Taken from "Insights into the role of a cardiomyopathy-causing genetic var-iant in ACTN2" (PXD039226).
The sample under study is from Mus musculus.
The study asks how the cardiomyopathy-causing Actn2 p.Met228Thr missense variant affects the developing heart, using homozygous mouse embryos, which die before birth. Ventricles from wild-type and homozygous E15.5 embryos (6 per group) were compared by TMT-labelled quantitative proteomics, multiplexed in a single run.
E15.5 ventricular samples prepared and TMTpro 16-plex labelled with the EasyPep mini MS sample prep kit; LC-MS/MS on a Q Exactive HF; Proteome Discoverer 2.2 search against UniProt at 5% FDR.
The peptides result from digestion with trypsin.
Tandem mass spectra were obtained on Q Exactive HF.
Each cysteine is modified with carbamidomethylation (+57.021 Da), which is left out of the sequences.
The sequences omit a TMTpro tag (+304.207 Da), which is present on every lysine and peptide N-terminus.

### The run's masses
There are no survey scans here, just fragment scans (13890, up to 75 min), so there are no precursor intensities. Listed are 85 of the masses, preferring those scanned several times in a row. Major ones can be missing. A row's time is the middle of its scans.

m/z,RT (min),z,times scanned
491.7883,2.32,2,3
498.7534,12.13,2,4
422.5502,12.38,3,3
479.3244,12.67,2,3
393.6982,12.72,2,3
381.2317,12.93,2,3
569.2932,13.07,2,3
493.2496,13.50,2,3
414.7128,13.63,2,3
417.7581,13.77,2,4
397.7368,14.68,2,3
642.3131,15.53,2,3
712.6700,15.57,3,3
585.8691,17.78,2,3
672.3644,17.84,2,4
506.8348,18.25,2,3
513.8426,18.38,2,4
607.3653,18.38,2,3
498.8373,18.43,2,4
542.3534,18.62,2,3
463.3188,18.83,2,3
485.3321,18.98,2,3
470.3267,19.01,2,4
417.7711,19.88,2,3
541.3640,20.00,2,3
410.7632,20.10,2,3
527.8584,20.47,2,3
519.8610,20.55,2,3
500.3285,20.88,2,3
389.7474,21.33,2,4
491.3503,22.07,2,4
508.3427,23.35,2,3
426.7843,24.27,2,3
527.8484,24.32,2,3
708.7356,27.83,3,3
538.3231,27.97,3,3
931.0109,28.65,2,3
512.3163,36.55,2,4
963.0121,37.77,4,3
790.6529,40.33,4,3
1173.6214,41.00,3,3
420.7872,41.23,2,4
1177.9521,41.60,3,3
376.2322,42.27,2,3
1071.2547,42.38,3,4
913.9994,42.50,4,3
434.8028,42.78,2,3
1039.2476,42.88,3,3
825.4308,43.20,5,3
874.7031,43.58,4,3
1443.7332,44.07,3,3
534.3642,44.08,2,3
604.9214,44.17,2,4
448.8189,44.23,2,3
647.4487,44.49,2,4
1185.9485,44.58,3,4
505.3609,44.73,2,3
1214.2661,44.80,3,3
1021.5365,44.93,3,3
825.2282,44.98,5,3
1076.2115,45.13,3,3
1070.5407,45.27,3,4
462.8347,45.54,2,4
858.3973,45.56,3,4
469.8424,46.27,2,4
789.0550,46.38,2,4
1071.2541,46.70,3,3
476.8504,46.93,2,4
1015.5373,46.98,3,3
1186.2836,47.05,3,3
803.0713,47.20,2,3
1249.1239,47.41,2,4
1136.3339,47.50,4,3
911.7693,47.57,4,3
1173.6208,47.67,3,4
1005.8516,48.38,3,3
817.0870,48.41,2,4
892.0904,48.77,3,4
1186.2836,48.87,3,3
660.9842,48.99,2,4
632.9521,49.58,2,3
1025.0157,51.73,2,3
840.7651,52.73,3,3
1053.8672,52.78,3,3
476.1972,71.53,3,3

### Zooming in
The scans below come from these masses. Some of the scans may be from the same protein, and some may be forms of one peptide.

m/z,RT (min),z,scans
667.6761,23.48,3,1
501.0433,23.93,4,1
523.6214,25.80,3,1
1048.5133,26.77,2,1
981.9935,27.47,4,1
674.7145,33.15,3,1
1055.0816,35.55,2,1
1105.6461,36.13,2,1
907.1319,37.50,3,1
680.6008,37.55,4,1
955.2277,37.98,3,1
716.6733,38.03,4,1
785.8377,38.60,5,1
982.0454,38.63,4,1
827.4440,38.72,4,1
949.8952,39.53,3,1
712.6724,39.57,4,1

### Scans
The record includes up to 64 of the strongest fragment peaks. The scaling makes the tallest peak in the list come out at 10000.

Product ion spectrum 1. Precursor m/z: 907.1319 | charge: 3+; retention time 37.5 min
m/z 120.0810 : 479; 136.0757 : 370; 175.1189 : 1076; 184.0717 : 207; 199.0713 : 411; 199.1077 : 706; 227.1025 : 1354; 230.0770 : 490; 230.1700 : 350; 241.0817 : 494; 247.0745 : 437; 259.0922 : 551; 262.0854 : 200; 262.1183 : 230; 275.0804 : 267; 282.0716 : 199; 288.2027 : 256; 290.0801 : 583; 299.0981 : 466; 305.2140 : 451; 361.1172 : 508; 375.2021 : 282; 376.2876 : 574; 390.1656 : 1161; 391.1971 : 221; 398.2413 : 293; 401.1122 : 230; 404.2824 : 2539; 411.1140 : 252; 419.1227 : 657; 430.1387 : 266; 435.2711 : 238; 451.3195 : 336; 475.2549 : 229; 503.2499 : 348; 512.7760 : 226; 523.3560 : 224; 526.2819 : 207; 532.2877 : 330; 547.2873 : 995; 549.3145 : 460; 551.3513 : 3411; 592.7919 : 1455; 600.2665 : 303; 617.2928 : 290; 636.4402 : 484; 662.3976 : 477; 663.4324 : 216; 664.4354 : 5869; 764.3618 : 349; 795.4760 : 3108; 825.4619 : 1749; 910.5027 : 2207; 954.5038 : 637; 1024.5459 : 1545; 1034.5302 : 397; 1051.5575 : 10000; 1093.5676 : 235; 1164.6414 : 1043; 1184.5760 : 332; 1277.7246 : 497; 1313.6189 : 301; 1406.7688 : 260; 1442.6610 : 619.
First choice: VFIMDNCEELIPEYLNFIR
Confidence in the match: 99%
Fragment matches: 175.1189 = y1; 288.2027 = y2; 435.2711 = y3; 549.3145 = y4; 662.3976 = y5; 825.4619 = y6; 954.5038 = y7; 1051.5575 = y8; 526.2819 = y8(2+); 1164.6414 = y9; 1277.7246 = y10; 1406.7688 = y11; 404.2824 = b1; 551.3513 = b2; 664.4354 = b3; 795.4760 = b4; 910.5027 = b5; 1024.5459 = b6; 1184.5760 = b7; 1313.6189 = b8; 1442.6610 = b9; 532.2877 = y4-NH3; 1034.5302 = y8-NH3; 376.2876 = a1; 523.3560 = a2; 636.4402 = a3; 199.1077 = int(PE-CO); 227.1025 = int(PE); 230.0770 = int(DN); 241.0817 = int(EE-H2O); 247.0745 = int(MD); 259.0922 = int(EE); 262.0854 = int(CE-CO); 262.1183 = int(NF); 275.0804 = int(NC); 290.0801 = int(CE); 361.1172 = int(MDN); 375.2021 = int(LNF); 390.1656 = int(PEY); 391.1971 = int(YLN); 401.1122 = int(CEE-H2O); 419.1227 = int(CEE); 503.2499 = int(IPEY); 617.2928 = int(PEYLN); 764.3618 = int(PEYLNF); 120.0810 = F immonium; 136.0757 = Y immonium; 305.2140 = whole tag

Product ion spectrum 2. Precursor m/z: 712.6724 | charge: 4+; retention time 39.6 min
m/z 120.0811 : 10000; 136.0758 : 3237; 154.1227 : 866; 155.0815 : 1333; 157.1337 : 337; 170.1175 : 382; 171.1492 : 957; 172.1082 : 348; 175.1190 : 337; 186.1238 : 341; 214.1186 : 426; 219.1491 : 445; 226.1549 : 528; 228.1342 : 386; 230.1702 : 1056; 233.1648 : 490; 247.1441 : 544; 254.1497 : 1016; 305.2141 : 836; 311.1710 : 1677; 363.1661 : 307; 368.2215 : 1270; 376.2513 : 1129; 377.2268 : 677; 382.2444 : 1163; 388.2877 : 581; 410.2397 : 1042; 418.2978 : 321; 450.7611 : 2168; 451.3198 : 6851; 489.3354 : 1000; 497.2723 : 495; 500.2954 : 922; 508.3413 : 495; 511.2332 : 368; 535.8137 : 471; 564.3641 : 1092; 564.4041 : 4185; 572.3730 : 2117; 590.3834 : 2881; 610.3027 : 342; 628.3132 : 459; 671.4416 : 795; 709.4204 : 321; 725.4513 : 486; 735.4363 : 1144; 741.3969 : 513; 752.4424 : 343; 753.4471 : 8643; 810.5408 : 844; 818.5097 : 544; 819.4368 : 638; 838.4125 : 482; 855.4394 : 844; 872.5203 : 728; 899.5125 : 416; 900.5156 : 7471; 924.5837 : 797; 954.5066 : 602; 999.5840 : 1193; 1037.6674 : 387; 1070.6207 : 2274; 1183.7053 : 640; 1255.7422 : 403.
First choice: ALTYFVALPGVGVSMLNVFLK
Confidence in the match: 99%
Fragment matches: 451.3198 = y1; 564.4041 = y2; 810.5408 = y4; 924.5837 = y5; 1037.6674 = y6; 1255.7422 = y8; 376.2513 = b1; 489.3354 = b2; 590.3834 = b3; 753.4471 = b4; 900.5156 = b5; 999.5840 = b6; 1070.6207 = b7; 1183.7053 = b8; 572.3730 = b3-H2O; 735.4363 = b4-H2O; 725.4513 = a4; 872.5203 = a5; 155.0815 = int(PG); 186.1238 = int(NV-CO); 214.1186 = int(NV); 219.1491 = int(FV-CO); 228.1342 = int(LN); 247.1441 = int(FV); 254.1497 = int(PGV); 311.1710 = int(PGVG); 410.2397 = int(PGVGV); 497.2723 = int(PGVGVS); 120.0811 = F immonium; 136.0758 = Y immonium; 305.2141 = whole tag

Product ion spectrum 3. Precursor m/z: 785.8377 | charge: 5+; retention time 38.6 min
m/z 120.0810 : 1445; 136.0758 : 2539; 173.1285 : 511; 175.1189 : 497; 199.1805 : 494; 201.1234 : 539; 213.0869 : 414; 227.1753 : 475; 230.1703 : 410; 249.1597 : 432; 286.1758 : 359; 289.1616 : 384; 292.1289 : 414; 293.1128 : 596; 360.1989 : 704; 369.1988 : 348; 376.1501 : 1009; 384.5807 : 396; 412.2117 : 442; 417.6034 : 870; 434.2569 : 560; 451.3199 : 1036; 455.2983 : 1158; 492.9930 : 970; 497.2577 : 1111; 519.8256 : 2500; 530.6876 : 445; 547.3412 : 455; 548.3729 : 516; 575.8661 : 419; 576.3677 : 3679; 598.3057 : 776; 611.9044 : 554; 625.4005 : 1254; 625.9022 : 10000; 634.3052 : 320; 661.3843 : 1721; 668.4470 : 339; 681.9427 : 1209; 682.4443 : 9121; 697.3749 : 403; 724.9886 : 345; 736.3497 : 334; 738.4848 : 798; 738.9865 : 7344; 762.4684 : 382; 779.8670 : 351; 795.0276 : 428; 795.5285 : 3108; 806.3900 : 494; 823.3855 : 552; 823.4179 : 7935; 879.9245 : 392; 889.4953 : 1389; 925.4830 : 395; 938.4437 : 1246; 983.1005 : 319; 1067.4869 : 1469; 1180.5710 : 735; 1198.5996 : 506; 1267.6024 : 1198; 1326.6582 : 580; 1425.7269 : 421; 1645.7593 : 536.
First choice: SVKDLVILLYETALLSSGFSLEDPQTHANR
Confidence in the match: 99%
Fragment matches: 175.1189 = y1; 289.1616 = y2; 360.1989 = y3; 497.2577 = y4; 598.3057 = y5; 823.4179 = y7; 412.2117 = y7(2+); 938.4437 = y8; 1067.4869 = y9; 1180.5710 = y10; 1267.6024 = y11; 634.3052 = y11(2+); 736.3497 = y13(2+); 779.8670 = y14(2+); 1645.7593 = y15; 823.3855 = y15(2+); 879.9245 = y16(2+); 925.4830 = y25(3+); 519.8256 = b4(2+); 576.3677 = b5(2+); 625.9022 = b6(2+); 682.4443 = b7(2+); 738.9865 = b8(2+); 795.5285 = b9(2+); 806.3900 = y7-NH3; 983.1005 = b12-H2O(2+); 173.1285 = int(LS-CO); 199.1805 = int(IL-CO); 201.1234 = int(LS); 213.0869 = int(DP); 227.1753 = int(IL); 286.1758 = int(TAL); 292.1289 = int(SGF); 293.1128 = int(YE); 120.0810 = F immonium; 136.0758 = Y immonium

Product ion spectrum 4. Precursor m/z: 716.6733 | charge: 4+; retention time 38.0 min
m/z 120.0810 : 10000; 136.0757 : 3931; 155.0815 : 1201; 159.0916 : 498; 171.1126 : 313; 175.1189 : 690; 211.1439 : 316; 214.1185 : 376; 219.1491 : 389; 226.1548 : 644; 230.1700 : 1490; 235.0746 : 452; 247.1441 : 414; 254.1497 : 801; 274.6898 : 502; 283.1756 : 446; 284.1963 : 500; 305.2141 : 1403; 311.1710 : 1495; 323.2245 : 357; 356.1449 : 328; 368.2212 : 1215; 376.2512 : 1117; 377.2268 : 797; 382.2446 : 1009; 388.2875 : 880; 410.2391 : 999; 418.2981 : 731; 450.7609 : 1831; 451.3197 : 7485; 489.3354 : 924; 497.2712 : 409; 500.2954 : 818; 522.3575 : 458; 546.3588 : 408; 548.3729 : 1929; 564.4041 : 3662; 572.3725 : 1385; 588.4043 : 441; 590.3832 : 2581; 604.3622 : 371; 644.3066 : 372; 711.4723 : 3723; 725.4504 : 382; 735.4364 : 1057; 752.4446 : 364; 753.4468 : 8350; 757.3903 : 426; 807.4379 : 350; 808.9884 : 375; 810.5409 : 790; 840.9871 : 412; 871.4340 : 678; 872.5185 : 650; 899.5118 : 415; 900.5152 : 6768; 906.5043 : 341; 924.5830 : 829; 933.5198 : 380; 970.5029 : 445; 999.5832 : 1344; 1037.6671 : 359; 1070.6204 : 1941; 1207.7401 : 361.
Relative to scan 2, this peptide measures about 16.00 Da heavier. The peaks in common include scan 2's b5, b6, b7, y1, y2, y4, y5 and y6.
First choice: ALTYFVALPGVGVSM(ox)LNVFLK
Confidence in the match: 95%
Fragment matches: 451.3197 = y1; 564.4041 = y2; 711.4723 = y3; 810.5409 = y4; 924.5830 = y5; 1037.6671 = y6; 840.9871 = y13(2+); 376.2512 = b1; 489.3354 = b2; 590.3832 = b3; 753.4468 = b4; 900.5152 = b5; 999.5832 = b6; 1070.6204 = b7; 1207.7401 = y8-CH4SO; 808.9884 = y13-CH4SO(2+); 572.3725 = b3-H2O; 735.4364 = b4-H2O; 725.4504 = a4; 872.5185 = a5; 155.0815 = int(PG); 171.1126 = int(VA); 211.1439 = int(LP); 214.1185 = int(NV); 219.1491 = int(FV-CO); 235.0746 = int(SM(ox)); 247.1441 = int(FV); 254.1497 = int(PGV); 284.1963 = int(VAL); 311.1710 = int(PGVG); 410.2391 = int(PGVGV); 497.2712 = int(PGVGVS); 120.0810 = F immonium; 136.0757 = Y immonium; 305.2141 = whole tag

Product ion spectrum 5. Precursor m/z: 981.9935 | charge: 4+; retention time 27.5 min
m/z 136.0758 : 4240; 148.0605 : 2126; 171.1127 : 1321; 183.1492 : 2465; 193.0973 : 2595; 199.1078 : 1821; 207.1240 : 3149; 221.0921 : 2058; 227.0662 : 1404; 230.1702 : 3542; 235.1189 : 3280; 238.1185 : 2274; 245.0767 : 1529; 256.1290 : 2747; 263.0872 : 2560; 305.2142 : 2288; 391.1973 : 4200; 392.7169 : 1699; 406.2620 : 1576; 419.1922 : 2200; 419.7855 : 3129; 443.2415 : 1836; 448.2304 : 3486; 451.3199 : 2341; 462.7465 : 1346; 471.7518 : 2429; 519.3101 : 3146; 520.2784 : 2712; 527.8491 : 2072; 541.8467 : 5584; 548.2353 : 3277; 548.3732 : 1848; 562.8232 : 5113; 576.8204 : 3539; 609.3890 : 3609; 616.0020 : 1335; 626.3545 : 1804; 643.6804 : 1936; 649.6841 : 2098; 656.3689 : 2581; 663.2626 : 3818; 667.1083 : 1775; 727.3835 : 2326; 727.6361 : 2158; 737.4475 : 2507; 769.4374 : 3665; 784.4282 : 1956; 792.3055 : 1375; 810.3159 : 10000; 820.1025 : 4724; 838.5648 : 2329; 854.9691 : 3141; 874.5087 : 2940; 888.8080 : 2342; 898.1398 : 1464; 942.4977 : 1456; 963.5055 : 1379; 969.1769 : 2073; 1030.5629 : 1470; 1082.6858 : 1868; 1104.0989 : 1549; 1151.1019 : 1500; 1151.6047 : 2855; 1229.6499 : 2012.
First choice: TKPFPWGDGNHTLFHNPHVNPLPTGYEDE
Confidence in the match: 99%
Fragment matches: 148.0605 = y1; 263.0872 = y2; 810.3159 = y7; 406.2620 = b1; 838.5648 = b2; 419.7855 = b2(2+); 1082.6858 = b4; 541.8467 = b4(2+); 769.4374 = b8(2+); 854.9691 = b10(2+); 616.0020 = b11(3+); 649.6841 = b12(3+); 1030.5629 = b13(2+); 1104.0989 = b14(2+); 1229.6499 = b16(2+); 820.1025 = b16(3+); 898.1398 = b18(3+); 969.1769 = b20(3+); 245.0767 = y2-H2O; 792.3055 = y7-H2O; 238.1185 = int(PTG-H2O); 256.1290 = int(PTG); 419.1922 = int(PTGY); 448.2304 = int(NPHV); 548.2353 = int(PTGYE); 663.2626 = int(PTGYED); 136.0758 = Y immonium; 305.2142 = whole tag

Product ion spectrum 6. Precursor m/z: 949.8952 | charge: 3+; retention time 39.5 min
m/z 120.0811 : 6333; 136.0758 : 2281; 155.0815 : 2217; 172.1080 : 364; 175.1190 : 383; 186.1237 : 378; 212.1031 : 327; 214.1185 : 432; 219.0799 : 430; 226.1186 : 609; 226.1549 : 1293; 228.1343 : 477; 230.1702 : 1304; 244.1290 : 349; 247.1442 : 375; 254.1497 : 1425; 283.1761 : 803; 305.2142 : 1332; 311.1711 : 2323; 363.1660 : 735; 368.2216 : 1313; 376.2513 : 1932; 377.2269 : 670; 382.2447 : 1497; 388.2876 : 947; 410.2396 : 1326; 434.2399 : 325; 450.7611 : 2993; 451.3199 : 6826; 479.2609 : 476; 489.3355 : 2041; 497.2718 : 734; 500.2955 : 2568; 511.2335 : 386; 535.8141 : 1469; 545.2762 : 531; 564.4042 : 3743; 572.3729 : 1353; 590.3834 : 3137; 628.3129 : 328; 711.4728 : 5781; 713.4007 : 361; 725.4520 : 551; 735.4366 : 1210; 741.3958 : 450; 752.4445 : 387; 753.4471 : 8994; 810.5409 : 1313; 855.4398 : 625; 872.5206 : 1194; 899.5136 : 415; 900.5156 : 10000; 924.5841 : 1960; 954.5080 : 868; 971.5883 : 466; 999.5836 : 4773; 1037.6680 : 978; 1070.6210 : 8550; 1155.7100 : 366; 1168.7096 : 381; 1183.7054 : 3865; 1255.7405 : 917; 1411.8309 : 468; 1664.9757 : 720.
Same neutral mass as scan 2, in a different charge state and at about the same time. Shared peaks include that scan's b7, b8, y1, y2, y4, y5, y6 and y8.
First choice: ALTYFVALPGVGVSMLNVFLK
Confidence in the match: 99%
Fragment matches: 451.3199 = y1; 564.4042 = y2; 711.4728 = y3; 810.5409 = y4; 924.5841 = y5; 1037.6680 = y6; 1168.7096 = y7; 1255.7405 = y8; 1411.8309 = y10; 1664.9757 = y13; 376.2513 = b1; 489.3355 = b2; 590.3834 = b3; 753.4471 = b4; 900.5156 = b5; 999.5836 = b6; 1070.6210 = b7; 1183.7054 = b8; 572.3729 = b3-H2O; 735.4366 = b4-H2O; 725.4520 = a4; 872.5206 = a5; 971.5883 = a6; 1155.7100 = a8; 155.0815 = int(PG); 186.1237 = int(NV-CO); 214.1185 = int(NV); 219.0799 = int(SM); 226.1186 = int(GVS-H2O); 228.1343 = int(LN); 244.1290 = int(GVS); 247.1442 = int(FV); 254.1497 = int(PGV); 311.1711 = int(PGVG); 410.2396 = int(PGVGV); 497.2718 = int(PGVGVS); 120.0811 = F immonium; 136.0758 = Y immonium; 305.2142 = whole tag

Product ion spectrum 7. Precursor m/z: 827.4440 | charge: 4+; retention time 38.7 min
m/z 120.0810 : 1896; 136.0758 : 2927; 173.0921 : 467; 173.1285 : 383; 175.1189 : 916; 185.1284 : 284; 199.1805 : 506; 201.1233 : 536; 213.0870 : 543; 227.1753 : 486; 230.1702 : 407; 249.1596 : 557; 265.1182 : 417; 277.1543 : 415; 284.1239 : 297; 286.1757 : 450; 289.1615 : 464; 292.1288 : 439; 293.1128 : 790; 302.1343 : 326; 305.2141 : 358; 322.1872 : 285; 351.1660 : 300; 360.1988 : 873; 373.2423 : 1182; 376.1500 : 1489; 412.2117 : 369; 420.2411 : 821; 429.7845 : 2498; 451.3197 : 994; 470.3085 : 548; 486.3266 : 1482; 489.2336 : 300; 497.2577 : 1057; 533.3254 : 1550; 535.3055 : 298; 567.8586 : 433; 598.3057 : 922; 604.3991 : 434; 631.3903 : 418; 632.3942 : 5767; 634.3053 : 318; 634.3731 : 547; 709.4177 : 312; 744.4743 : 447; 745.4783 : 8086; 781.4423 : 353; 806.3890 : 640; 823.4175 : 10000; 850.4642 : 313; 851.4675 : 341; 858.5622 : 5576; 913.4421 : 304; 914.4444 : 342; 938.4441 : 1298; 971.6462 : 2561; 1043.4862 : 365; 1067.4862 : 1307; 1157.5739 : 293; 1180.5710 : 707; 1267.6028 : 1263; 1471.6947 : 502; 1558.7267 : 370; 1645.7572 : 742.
Compared with scan 3, the neutral mass is about 618.41 Da lighter. The peaks in common include that scan's y7, y7(2+), y8, y9, y10, y11, y11(2+) and y15.
First choice: DLVILLYETALLSSGFSLEDPQTHANR
Confidence in the match: 99%
Fragment matches: 175.1189 = y1; 289.1615 = y2; 360.1988 = y3; 497.2577 = y4; 598.3057 = y5; 823.4175 = y7; 412.2117 = y7(2+); 938.4441 = y8; 1067.4862 = y9; 1180.5710 = y10; 1267.6028 = y11; 634.3053 = y11(2+); 1471.6947 = y13; 1558.7267 = y14; 1645.7572 = y15; 420.2411 = b1; 533.3254 = b2; 632.3942 = b3; 745.4783 = b4; 858.5622 = b5; 971.6462 = b6; 806.3890 = y7-NH3; 604.3991 = a3; 173.0921 = int(TA); 173.1285 = int(LS-CO); 185.1284 = int(AL); 199.1805 = int(IL-CO); 201.1233 = int(LS); 213.0870 = int(DP); 227.1753 = int(IL); 249.1596 = int(LY-CO); 265.1182 = int(YE-CO); 277.1543 = int(LY); 284.1239 = int(ETA-H2O); 286.1757 = int(TAL); 292.1288 = int(SGF); 293.1128 = int(YE); 302.1343 = int(ETA); 120.0810 = F immonium; 136.0758 = Y immonium; 305.2141 = whole tag

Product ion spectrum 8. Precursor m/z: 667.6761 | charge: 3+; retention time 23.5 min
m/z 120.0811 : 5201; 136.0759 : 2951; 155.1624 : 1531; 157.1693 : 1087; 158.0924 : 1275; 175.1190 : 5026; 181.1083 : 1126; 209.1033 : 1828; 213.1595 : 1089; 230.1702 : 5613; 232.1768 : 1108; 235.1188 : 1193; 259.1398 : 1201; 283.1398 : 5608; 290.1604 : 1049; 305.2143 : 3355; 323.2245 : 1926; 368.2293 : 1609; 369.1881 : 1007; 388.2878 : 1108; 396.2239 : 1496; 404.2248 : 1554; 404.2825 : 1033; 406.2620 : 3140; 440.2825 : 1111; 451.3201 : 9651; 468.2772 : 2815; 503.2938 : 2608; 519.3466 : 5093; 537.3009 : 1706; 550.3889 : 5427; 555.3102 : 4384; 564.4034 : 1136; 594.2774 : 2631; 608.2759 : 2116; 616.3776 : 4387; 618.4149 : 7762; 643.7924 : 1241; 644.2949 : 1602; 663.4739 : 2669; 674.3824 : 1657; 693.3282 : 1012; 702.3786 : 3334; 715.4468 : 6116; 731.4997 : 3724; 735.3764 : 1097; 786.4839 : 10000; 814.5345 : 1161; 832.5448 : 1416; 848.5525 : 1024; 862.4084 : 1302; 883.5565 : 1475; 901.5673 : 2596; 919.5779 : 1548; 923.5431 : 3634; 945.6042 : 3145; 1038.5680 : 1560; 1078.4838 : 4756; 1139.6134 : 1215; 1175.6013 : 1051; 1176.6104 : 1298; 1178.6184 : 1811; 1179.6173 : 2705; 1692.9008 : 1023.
First choice: YSFCTDHAVLVQTR
Confidence in the match: 99%
Fragment matches: 175.1190 = y1; 404.2248 = y3; 503.2938 = y4; 616.3776 = y5; 715.4468 = y6; 786.4839 = y7; 923.5431 = y8; 1038.5680 = y9; 1139.6134 = y10; 468.2772 = b1; 555.3102 = b2; 702.3786 = b3; 862.4084 = b4; 1078.4838 = b6; 608.2759 = b7(2+); 643.7924 = b8(2+); 693.3282 = b9(2+); 158.0924 = y1-NH3; 259.1398 = y2-NH3; 537.3009 = b2-H2O; 440.2825 = a1; 674.3824 = a3; 181.1083 = int(HA-CO); 209.1033 = int(HA); 213.1595 = int(VL); 120.0811 = F immonium; 136.0759 = Y immonium; 305.2143 = whole tag; 644.2949 = b8(2+) iso1

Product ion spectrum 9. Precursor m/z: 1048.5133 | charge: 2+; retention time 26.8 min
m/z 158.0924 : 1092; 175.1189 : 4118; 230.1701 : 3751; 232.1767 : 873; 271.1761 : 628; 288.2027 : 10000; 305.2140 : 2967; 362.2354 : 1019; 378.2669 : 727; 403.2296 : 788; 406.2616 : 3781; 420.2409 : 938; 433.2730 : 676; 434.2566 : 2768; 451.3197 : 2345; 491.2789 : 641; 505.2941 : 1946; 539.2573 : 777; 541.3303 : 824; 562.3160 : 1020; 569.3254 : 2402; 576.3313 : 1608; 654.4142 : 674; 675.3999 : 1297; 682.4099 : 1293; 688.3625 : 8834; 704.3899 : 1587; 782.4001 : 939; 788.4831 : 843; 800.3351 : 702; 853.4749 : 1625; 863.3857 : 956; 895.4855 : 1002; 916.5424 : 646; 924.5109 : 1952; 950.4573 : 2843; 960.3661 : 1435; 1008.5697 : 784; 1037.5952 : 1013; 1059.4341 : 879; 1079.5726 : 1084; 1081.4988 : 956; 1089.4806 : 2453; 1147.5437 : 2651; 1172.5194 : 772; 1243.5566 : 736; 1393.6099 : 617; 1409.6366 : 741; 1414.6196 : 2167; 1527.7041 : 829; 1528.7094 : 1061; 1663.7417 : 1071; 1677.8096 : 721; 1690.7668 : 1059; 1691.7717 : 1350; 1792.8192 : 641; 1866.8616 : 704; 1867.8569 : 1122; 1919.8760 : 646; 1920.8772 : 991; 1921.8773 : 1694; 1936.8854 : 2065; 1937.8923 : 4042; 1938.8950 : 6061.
First choice: TYLGNALVCTCYGGSR
Confidence in the match: 99%
Fragment matches: 175.1189 = y1; 539.2573 = y5; 800.3351 = y7; 960.3661 = y8; 1059.4341 = y9; 1172.5194 = y10; 1243.5566 = y11; 1414.6196 = y13; 1527.7041 = y14; 1690.7668 = y15; 406.2616 = b1; 569.3254 = b2; 682.4099 = b3; 853.4749 = b5; 924.5109 = b6; 1037.5952 = b7; 158.0924 = y1-NH3; 378.2669 = a1; 541.3303 = a2; 654.4142 = a3; 305.2140 = whole tag; 1528.7094 = y14 iso1; 1691.7717 = y15 iso1

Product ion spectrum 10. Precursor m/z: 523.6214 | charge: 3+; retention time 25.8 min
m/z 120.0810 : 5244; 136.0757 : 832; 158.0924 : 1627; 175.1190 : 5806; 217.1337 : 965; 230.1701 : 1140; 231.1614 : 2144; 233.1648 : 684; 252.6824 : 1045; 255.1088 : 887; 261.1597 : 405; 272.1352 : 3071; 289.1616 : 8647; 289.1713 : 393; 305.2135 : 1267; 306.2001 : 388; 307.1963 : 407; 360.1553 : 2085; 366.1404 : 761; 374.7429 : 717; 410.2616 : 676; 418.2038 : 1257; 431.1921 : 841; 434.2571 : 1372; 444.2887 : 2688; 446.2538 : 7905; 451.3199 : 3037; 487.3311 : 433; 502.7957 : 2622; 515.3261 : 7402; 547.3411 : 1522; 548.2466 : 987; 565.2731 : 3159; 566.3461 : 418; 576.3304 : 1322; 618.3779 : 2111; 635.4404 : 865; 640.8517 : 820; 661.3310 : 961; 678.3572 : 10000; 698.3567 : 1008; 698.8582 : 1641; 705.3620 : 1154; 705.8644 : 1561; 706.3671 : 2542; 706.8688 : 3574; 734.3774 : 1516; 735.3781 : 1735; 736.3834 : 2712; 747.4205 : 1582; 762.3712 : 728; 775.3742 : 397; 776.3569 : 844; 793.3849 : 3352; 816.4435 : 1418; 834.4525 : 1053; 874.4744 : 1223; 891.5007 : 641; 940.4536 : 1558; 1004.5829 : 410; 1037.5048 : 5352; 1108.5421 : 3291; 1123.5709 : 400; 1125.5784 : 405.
First choice: RAPFDLFENR
Confidence in the match: 99%
Fragment matches: 175.1190 = y1; 289.1616 = y2; 418.2038 = y3; 565.2731 = y4; 678.3572 = y5; 793.3849 = y6; 940.4536 = y7; 1037.5048 = y8; 1108.5421 = y9; 231.1614 = b1(2+); 891.5007 = b5; 446.2538 = b5(2+); 1004.5829 = b6; 502.7957 = b6(2+); 576.3304 = b7(2+); 640.8517 = b8(2+); 158.0924 = y1-NH3; 272.1352 = y2-NH3; 548.2466 = y4-NH3; 661.3310 = y5-NH3; 775.3742 = y6-H2O; 776.3569 = y6-NH3; 515.3261 = b2-NH3; 306.2001 = b3-H2O(2+); 874.4744 = b5-NH3; 233.1648 = int(LF-CO); 261.1597 = int(LF); 360.1553 = int(PFD); 431.1921 = int(APFD); 120.0810 = F immonium; 305.2135 = whole tag

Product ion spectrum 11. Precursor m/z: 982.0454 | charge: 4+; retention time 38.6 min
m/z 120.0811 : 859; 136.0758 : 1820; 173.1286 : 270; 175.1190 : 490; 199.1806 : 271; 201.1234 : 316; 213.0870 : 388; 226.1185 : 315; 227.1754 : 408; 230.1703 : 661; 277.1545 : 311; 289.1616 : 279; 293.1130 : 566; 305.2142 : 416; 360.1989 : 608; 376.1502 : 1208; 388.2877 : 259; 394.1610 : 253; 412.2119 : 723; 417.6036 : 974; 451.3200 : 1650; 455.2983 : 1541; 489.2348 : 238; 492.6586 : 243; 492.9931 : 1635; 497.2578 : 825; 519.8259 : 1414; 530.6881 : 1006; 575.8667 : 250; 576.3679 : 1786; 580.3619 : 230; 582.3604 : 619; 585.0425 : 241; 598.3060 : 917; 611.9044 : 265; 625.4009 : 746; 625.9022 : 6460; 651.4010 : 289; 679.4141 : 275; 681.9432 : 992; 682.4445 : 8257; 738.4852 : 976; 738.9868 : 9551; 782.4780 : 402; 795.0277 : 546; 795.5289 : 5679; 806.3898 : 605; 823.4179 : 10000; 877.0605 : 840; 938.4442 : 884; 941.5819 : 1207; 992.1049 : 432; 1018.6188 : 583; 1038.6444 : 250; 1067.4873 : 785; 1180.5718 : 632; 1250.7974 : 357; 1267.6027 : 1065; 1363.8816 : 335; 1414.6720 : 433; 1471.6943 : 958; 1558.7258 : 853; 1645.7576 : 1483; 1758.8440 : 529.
The same neutral mass as scan 3, in a different charge state and at about the same time. Shared peaks include scan 3's y5, y7, y7(2+), y8, y9, y10, y11 and y15.
First choice: SVKDLVILLYETALLSSGFSLEDPQTHANR
Confidence in the match: 99%
Fragment matches: 175.1190 = y1; 289.1616 = y2; 360.1989 = y3; 497.2578 = y4; 598.3060 = y5; 823.4179 = y7; 412.2119 = y7(2+); 938.4442 = y8; 1067.4873 = y9; 1180.5718 = y10; 1267.6027 = y11; 1414.6720 = y12; 1471.6943 = y13; 1558.7258 = y14; 1645.7576 = y15; 1758.8440 = y16; 1038.6444 = b4; 519.8259 = b4(2+); 576.3679 = b5(2+); 1250.7974 = b6; 625.9022 = b6(2+); 1363.8816 = b7; 682.4445 = b7(2+); 738.9868 = b8(2+); 795.5289 = b9(2+); 877.0605 = b10(2+); 941.5819 = b11(2+); 992.1049 = b12(2+); 806.3898 = y7-NH3; 1018.6188 = b13-H2O(2+); 173.1286 = int(LS-CO); 199.1806 = int(IL-CO); 201.1234 = int(LS); 213.0870 = int(DP); 226.1185 = int(PQ); 227.1754 = int(IL); 277.1545 = int(LY); 293.1130 = int(YE); 376.1502 = int(YET-H2O); 394.1610 = int(YET); 120.0811 = F immonium; 136.0758 = Y immonium; 305.2142 = whole tag

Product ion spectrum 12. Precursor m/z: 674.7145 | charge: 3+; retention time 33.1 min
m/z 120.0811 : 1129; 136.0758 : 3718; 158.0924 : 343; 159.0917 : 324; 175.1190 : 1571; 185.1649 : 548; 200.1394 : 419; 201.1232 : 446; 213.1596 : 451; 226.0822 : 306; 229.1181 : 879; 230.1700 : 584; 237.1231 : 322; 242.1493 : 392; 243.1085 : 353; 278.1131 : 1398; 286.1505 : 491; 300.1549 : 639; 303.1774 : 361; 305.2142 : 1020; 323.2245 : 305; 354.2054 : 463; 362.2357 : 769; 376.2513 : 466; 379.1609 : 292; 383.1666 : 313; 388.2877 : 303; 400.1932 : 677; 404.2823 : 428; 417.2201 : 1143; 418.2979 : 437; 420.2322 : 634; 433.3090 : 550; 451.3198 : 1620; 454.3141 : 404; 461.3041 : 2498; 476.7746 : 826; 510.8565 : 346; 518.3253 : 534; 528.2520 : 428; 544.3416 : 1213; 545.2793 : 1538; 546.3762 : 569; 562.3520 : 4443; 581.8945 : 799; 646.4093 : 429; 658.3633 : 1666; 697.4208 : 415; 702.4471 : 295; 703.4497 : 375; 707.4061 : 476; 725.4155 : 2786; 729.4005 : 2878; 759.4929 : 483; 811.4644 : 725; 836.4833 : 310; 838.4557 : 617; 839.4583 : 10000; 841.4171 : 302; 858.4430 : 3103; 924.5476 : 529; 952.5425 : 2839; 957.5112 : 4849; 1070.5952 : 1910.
First choice: GVTYNIIVEALQNQR
Confidence in the match: 99%
Fragment matches: 175.1190 = y1; 303.1774 = y2; 417.2201 = y3; 545.2793 = y4; 658.3633 = y5; 729.4005 = y6; 858.4430 = y7; 957.5112 = y8; 1070.5952 = y9; 362.2357 = b1; 461.3041 = b2; 562.3520 = b3; 725.4155 = b4; 839.4583 = b5; 952.5425 = b6; 158.0924 = y1-NH3; 286.1505 = y2-NH3; 400.1932 = y3-NH3; 528.2520 = y4-NH3; 841.4171 = y7-NH3; 544.3416 = b3-H2O; 707.4061 = b4-H2O; 433.3090 = a2; 697.4208 = a4; 811.4644 = a5; 924.5476 = a6; 185.1649 = int(IV-CO); 201.1232 = int(VT); 213.1596 = int(IV); 229.1181 = int(VE); 242.1493 = int(LQ); 243.1085 = int(QN); 278.1131 = int(YN); 300.1549 = int(VEA); 379.1609 = int(TYN); 136.0758 = Y immonium; 305.2142 = whole tag

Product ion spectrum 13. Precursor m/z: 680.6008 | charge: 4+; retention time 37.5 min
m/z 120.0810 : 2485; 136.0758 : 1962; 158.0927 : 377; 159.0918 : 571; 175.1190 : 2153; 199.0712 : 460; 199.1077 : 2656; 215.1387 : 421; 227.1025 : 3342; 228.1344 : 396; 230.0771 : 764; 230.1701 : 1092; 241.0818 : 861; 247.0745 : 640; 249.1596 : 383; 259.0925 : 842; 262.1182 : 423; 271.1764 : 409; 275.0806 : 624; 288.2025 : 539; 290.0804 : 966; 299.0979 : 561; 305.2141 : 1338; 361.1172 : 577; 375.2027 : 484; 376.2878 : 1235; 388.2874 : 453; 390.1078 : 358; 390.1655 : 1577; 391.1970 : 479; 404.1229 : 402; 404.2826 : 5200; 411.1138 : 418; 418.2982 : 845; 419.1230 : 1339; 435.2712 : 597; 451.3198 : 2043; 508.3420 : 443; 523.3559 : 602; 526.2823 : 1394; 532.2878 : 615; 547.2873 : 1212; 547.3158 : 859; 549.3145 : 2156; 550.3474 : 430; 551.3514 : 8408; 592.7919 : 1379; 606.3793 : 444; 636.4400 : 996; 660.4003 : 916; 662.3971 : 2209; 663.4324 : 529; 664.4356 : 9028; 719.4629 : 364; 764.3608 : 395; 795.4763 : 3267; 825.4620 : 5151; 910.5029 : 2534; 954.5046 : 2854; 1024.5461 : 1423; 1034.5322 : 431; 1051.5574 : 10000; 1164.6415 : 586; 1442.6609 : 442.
The same neutral mass as scan 1, at another charge and at about the same time. Recurring here: that scan's y3, y4, y5, y6, y7, y8, y8(2+) and y9.
First choice: VFIMDNCEELIPEYLNFIR
Confidence in the match: 99%
Fragment matches: 175.1190 = y1; 288.2025 = y2; 435.2712 = y3; 549.3145 = y4; 662.3971 = y5; 825.4620 = y6; 954.5046 = y7; 1051.5574 = y8; 526.2823 = y8(2+); 1164.6415 = y9; 404.2826 = b1; 551.3514 = b2; 664.4356 = b3; 795.4763 = b4; 910.5029 = b5; 1024.5461 = b6; 1442.6609 = b9; 158.0927 = y1-NH3; 271.1764 = y2-NH3; 532.2878 = y4-NH3; 1034.5322 = y8-NH3; 376.2878 = a1; 523.3559 = a2; 636.4400 = a3; 199.1077 = int(PE-CO); 227.1025 = int(PE); 228.1344 = int(LN); 230.0771 = int(DN); 241.0818 = int(EE-H2O); 247.0745 = int(MD); 259.0925 = int(EE); 262.1182 = int(NF); 275.0806 = int(NC); 290.0804 = int(CE); 361.1172 = int(MDN); 375.2027 = int(LNF); 390.1078 = int(DNC); 390.1655 = int(PEY); 391.1970 = int(YLN); 404.1229 = int(NCE); 419.1230 = int(CEE); 764.3608 = int(PEYLNF); 120.0810 = F immonium; 136.0758 = Y immonium; 305.2141 = whole tag

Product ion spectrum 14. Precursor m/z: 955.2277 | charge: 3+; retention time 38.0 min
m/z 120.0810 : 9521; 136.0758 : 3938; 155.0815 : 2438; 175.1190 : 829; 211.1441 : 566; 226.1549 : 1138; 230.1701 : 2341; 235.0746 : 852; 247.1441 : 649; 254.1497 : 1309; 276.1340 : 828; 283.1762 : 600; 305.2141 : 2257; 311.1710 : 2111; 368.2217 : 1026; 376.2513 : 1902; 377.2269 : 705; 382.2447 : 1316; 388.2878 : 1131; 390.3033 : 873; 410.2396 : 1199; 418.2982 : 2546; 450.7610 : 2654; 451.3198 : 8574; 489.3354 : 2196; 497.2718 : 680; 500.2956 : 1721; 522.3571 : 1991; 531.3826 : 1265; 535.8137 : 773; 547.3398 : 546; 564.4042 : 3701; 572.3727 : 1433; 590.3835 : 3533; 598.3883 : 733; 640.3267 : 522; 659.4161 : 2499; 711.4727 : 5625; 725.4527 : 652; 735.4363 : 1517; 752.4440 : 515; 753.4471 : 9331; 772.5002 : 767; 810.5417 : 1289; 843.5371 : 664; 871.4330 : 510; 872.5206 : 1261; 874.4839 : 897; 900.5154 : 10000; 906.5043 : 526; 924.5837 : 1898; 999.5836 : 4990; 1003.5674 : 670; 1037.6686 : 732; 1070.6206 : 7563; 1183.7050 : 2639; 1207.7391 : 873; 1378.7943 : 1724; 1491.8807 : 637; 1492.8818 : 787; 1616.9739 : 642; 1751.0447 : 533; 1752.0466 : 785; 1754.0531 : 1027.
The same neutral mass as scan 4, in a different charge state and at about the same time. Shared peaks include that scan's b6, b7, y1, y2, y3, y4, y5 and y6.
First choice: ALTYFVALPGVGVSM(ox)LNVFLK
Confidence in the match: 95%
Fragment matches: 451.3198 = y1; 564.4042 = y2; 711.4727 = y3; 810.5417 = y4; 924.5837 = y5; 1037.6686 = y6; 376.2513 = b1; 489.3354 = b2; 590.3835 = b3; 753.4471 = b4; 900.5154 = b5; 999.5836 = b6; 1070.6206 = b7; 1183.7050 = b8; 1207.7391 = y8-CH4SO; 1616.9739 = y13-CH4SO; 572.3727 = b3-H2O; 735.4363 = b4-H2O; 725.4527 = a4; 872.5206 = a5; 155.0815 = int(PG); 211.1441 = int(LP); 235.0746 = int(SM(ox)); 247.1441 = int(FV); 254.1497 = int(PGV); 311.1710 = int(PGVG); 410.2396 = int(PGVGV); 497.2718 = int(PGVGVS); 120.0810 = F immonium; 136.0758 = Y immonium; 305.2141 = whole tag

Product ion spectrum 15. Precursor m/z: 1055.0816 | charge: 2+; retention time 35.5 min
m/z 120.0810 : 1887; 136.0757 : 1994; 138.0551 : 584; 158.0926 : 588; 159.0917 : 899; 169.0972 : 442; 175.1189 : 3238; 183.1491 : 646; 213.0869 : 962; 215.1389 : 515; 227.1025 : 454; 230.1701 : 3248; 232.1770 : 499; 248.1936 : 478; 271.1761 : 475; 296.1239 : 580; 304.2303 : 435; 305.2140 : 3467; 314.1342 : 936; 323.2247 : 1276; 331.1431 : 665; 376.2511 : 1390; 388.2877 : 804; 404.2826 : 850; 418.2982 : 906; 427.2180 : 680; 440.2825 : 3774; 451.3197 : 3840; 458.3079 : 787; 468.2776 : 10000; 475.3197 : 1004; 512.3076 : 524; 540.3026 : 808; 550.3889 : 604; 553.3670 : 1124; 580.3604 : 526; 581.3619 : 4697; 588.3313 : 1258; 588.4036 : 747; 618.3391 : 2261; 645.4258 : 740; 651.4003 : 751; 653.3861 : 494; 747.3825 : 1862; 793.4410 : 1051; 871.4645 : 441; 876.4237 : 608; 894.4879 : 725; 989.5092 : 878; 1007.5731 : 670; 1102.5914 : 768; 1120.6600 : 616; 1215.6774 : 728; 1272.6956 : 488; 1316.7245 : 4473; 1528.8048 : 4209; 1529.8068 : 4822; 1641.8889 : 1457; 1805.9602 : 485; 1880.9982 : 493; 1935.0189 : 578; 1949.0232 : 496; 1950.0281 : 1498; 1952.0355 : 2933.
First choice: YLPDTLLLEECGLLR
Confidence in the match: 99%
Fragment matches: 175.1189 = y1; 458.3079 = y4; 618.3391 = y5; 747.3825 = y6; 876.4237 = y7; 989.5092 = y8; 1102.5914 = y9; 1215.6774 = y10; 1316.7245 = y11; 1528.8048 = y13; 1641.8889 = y14; 468.2776 = b1; 581.3619 = b2; 793.4410 = b4; 894.4879 = b5; 1007.5731 = b6; 1120.6600 = b7; 158.0926 = y1-NH3; 271.1761 = y2-NH3; 440.2825 = a1; 553.3670 = a2; 213.0869 = int(PD); 215.1389 = int(TL); 296.1239 = int(PDT-H2O); 314.1342 = int(PDT); 331.1431 = int(CGL); 427.2180 = int(LPDT); 540.3026 = int(PDTLL); 653.3861 = int(PDTLLL); 136.0757 = Y immonium; 305.2140 = whole tag; 1529.8068 = y13 iso1

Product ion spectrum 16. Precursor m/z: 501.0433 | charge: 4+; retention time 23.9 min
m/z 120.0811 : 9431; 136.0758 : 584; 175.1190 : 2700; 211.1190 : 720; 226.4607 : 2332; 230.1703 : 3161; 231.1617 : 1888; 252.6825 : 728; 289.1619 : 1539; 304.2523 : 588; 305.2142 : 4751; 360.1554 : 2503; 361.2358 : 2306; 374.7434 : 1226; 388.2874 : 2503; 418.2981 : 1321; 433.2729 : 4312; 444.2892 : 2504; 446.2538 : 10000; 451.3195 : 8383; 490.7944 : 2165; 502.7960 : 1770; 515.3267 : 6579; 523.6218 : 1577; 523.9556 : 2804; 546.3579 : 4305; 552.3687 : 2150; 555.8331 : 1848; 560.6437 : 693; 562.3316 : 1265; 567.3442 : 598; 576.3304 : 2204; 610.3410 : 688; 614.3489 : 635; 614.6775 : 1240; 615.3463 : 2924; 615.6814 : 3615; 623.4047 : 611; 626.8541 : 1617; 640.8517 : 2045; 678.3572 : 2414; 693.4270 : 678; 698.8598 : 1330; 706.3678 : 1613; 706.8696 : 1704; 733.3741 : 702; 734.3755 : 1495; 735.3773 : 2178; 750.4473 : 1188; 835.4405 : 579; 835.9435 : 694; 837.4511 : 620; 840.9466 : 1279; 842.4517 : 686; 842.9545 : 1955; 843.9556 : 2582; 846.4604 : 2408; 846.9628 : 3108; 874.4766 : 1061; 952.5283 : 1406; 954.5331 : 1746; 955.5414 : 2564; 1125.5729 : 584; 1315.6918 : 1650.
Relative to scan 10, this peptide measures about 432.30 Da heavier. Recurring here: that scan's b1(2+), b5(2+), b6(2+), b7(2+) and b8(2+).
First choice: RAPFDLFENRK
Confidence in the match: 99%
Fragment matches: 451.3195 = y1; 361.2358 = y3(2+); 555.8331 = y6(2+); 231.1617 = b1(2+); 446.2538 = b5(2+); 502.7960 = b6(2+); 576.3304 = b7(2+); 640.8517 = b8(2+); 515.3267 = b2-NH3; 874.4766 = b5-NH3; 360.1554 = int(PFD); 120.0811 = F immonium; 305.2142 = whole tag

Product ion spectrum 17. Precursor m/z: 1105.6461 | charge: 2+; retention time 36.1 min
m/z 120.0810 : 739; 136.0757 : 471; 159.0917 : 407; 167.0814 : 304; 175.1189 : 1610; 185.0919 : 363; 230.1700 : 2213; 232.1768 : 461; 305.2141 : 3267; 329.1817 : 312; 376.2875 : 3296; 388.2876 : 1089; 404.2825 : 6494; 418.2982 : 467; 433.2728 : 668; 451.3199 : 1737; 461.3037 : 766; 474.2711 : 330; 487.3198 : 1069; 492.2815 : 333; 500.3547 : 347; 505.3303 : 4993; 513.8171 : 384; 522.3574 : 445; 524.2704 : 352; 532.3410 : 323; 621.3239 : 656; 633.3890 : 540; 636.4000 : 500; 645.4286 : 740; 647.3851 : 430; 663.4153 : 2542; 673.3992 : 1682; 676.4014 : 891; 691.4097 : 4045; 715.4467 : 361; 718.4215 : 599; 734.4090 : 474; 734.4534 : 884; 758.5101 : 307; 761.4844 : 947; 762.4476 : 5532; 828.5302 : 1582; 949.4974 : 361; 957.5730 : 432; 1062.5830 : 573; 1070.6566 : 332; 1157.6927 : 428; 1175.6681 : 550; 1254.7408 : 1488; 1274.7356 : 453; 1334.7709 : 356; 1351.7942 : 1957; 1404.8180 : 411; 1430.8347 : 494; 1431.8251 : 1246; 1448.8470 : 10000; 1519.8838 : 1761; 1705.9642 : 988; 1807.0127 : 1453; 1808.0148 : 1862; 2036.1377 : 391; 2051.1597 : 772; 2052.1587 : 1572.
First choice: VTWAPPPSIELTNLLVR
Confidence in the match: 99%
Fragment matches: 175.1189 = y1; 500.3547 = y4; 715.4467 = y6; 828.5302 = y7; 957.5730 = y8; 1070.6566 = y9; 1157.6927 = y10; 1254.7408 = y11; 1351.7942 = y12; 676.4014 = y12(2+); 1448.8470 = y13; 1519.8838 = y14; 1705.9642 = y15; 1807.0127 = y16; 404.2825 = b1; 505.3303 = b2; 691.4097 = b3; 762.4476 = b4; 1334.7709 = y12-NH3; 1430.8347 = y13-H2O; 1431.8251 = y13-NH3; 487.3198 = b2-H2O; 673.3992 = b3-H2O; 376.2875 = a1; 663.4153 = a3; 734.4534 = a4; 167.0814 = int(PS-H2O); 185.0919 = int(PS); 329.1817 = int(LTN); 492.2815 = int(PPPSI); 524.2704 = int(PPSIE); 621.3239 = int(PPPSIE); 159.0917 = W immonium; 305.2141 = whole tag; 1808.0148 = y16 iso1

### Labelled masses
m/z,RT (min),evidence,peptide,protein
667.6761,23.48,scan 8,YSFCTDHAVLVQTR,Fn1
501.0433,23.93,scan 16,RAPFDLFENRK,Hsp90aa1
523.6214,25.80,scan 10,RAPFDLFENR,Hsp90aa1
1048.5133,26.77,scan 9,TYLGNALVCTCYGGSR,Fn1
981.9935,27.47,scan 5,TKPFPWGDGNHTLFHNPHVNPLPTGYEDE,Cox6a1
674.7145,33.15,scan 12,GVTYNIIVEALQNQR,Fn1
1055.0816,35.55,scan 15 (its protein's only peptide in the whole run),YLPDTLLLEECGLLR,Comt (rests on one peptide)
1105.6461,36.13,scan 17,VTWAPPPSIELTNLLVR,Fn1
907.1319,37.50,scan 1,VFIMDNCEELIPEYLNFIR,Hsp90aa1
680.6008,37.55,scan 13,VFIMDNCEELIPEYLNFIR,Hsp90aa1
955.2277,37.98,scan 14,ALTYFVALPGVGVSM(ox)LNVFLK,Cox6a1
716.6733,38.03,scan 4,ALTYFVALPGVGVSM(ox)LNVFLK,Cox6a1
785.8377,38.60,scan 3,SVKDLVILLYETALLSSGFSLEDPQTHANR,Hsp90aa1
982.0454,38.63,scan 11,SVKDLVILLYETALLSSGFSLEDPQTHANR,Hsp90aa1
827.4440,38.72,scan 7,DLVILLYETALLSSGFSLEDPQTHANR,Hsp90aa1
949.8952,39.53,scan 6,ALTYFVALPGVGVSMLNVFLK,Cox6a1
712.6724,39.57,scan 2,ALTYFVALPGVGVSMLNVFLK,Cox6a1

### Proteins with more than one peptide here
- Scans 1, 3, 7, 10, 11, 13 and 16: 5 peptides of Heat shock protein HSP 90-alpha (Hsp90aa1, P07901). These scans cover residues 347-357, 369-387 and 659-688 of its 733 residues.
- Scans 2, 4, 5, 6 and 14: 2 peptides of Cytochrome c oxidase subunit 6A1, mitochondrial (Cox6a1, P43024). These scans cover residues 42-62 and 83-111 of its 111 residues.
- Scans 8, 9, 12 and 17: 4 peptides of Fibronectin (Fn1, P11276). These scans cover residues 69-84, 398-411, 1375-1391 and 2255-2269 of its 2477 residues.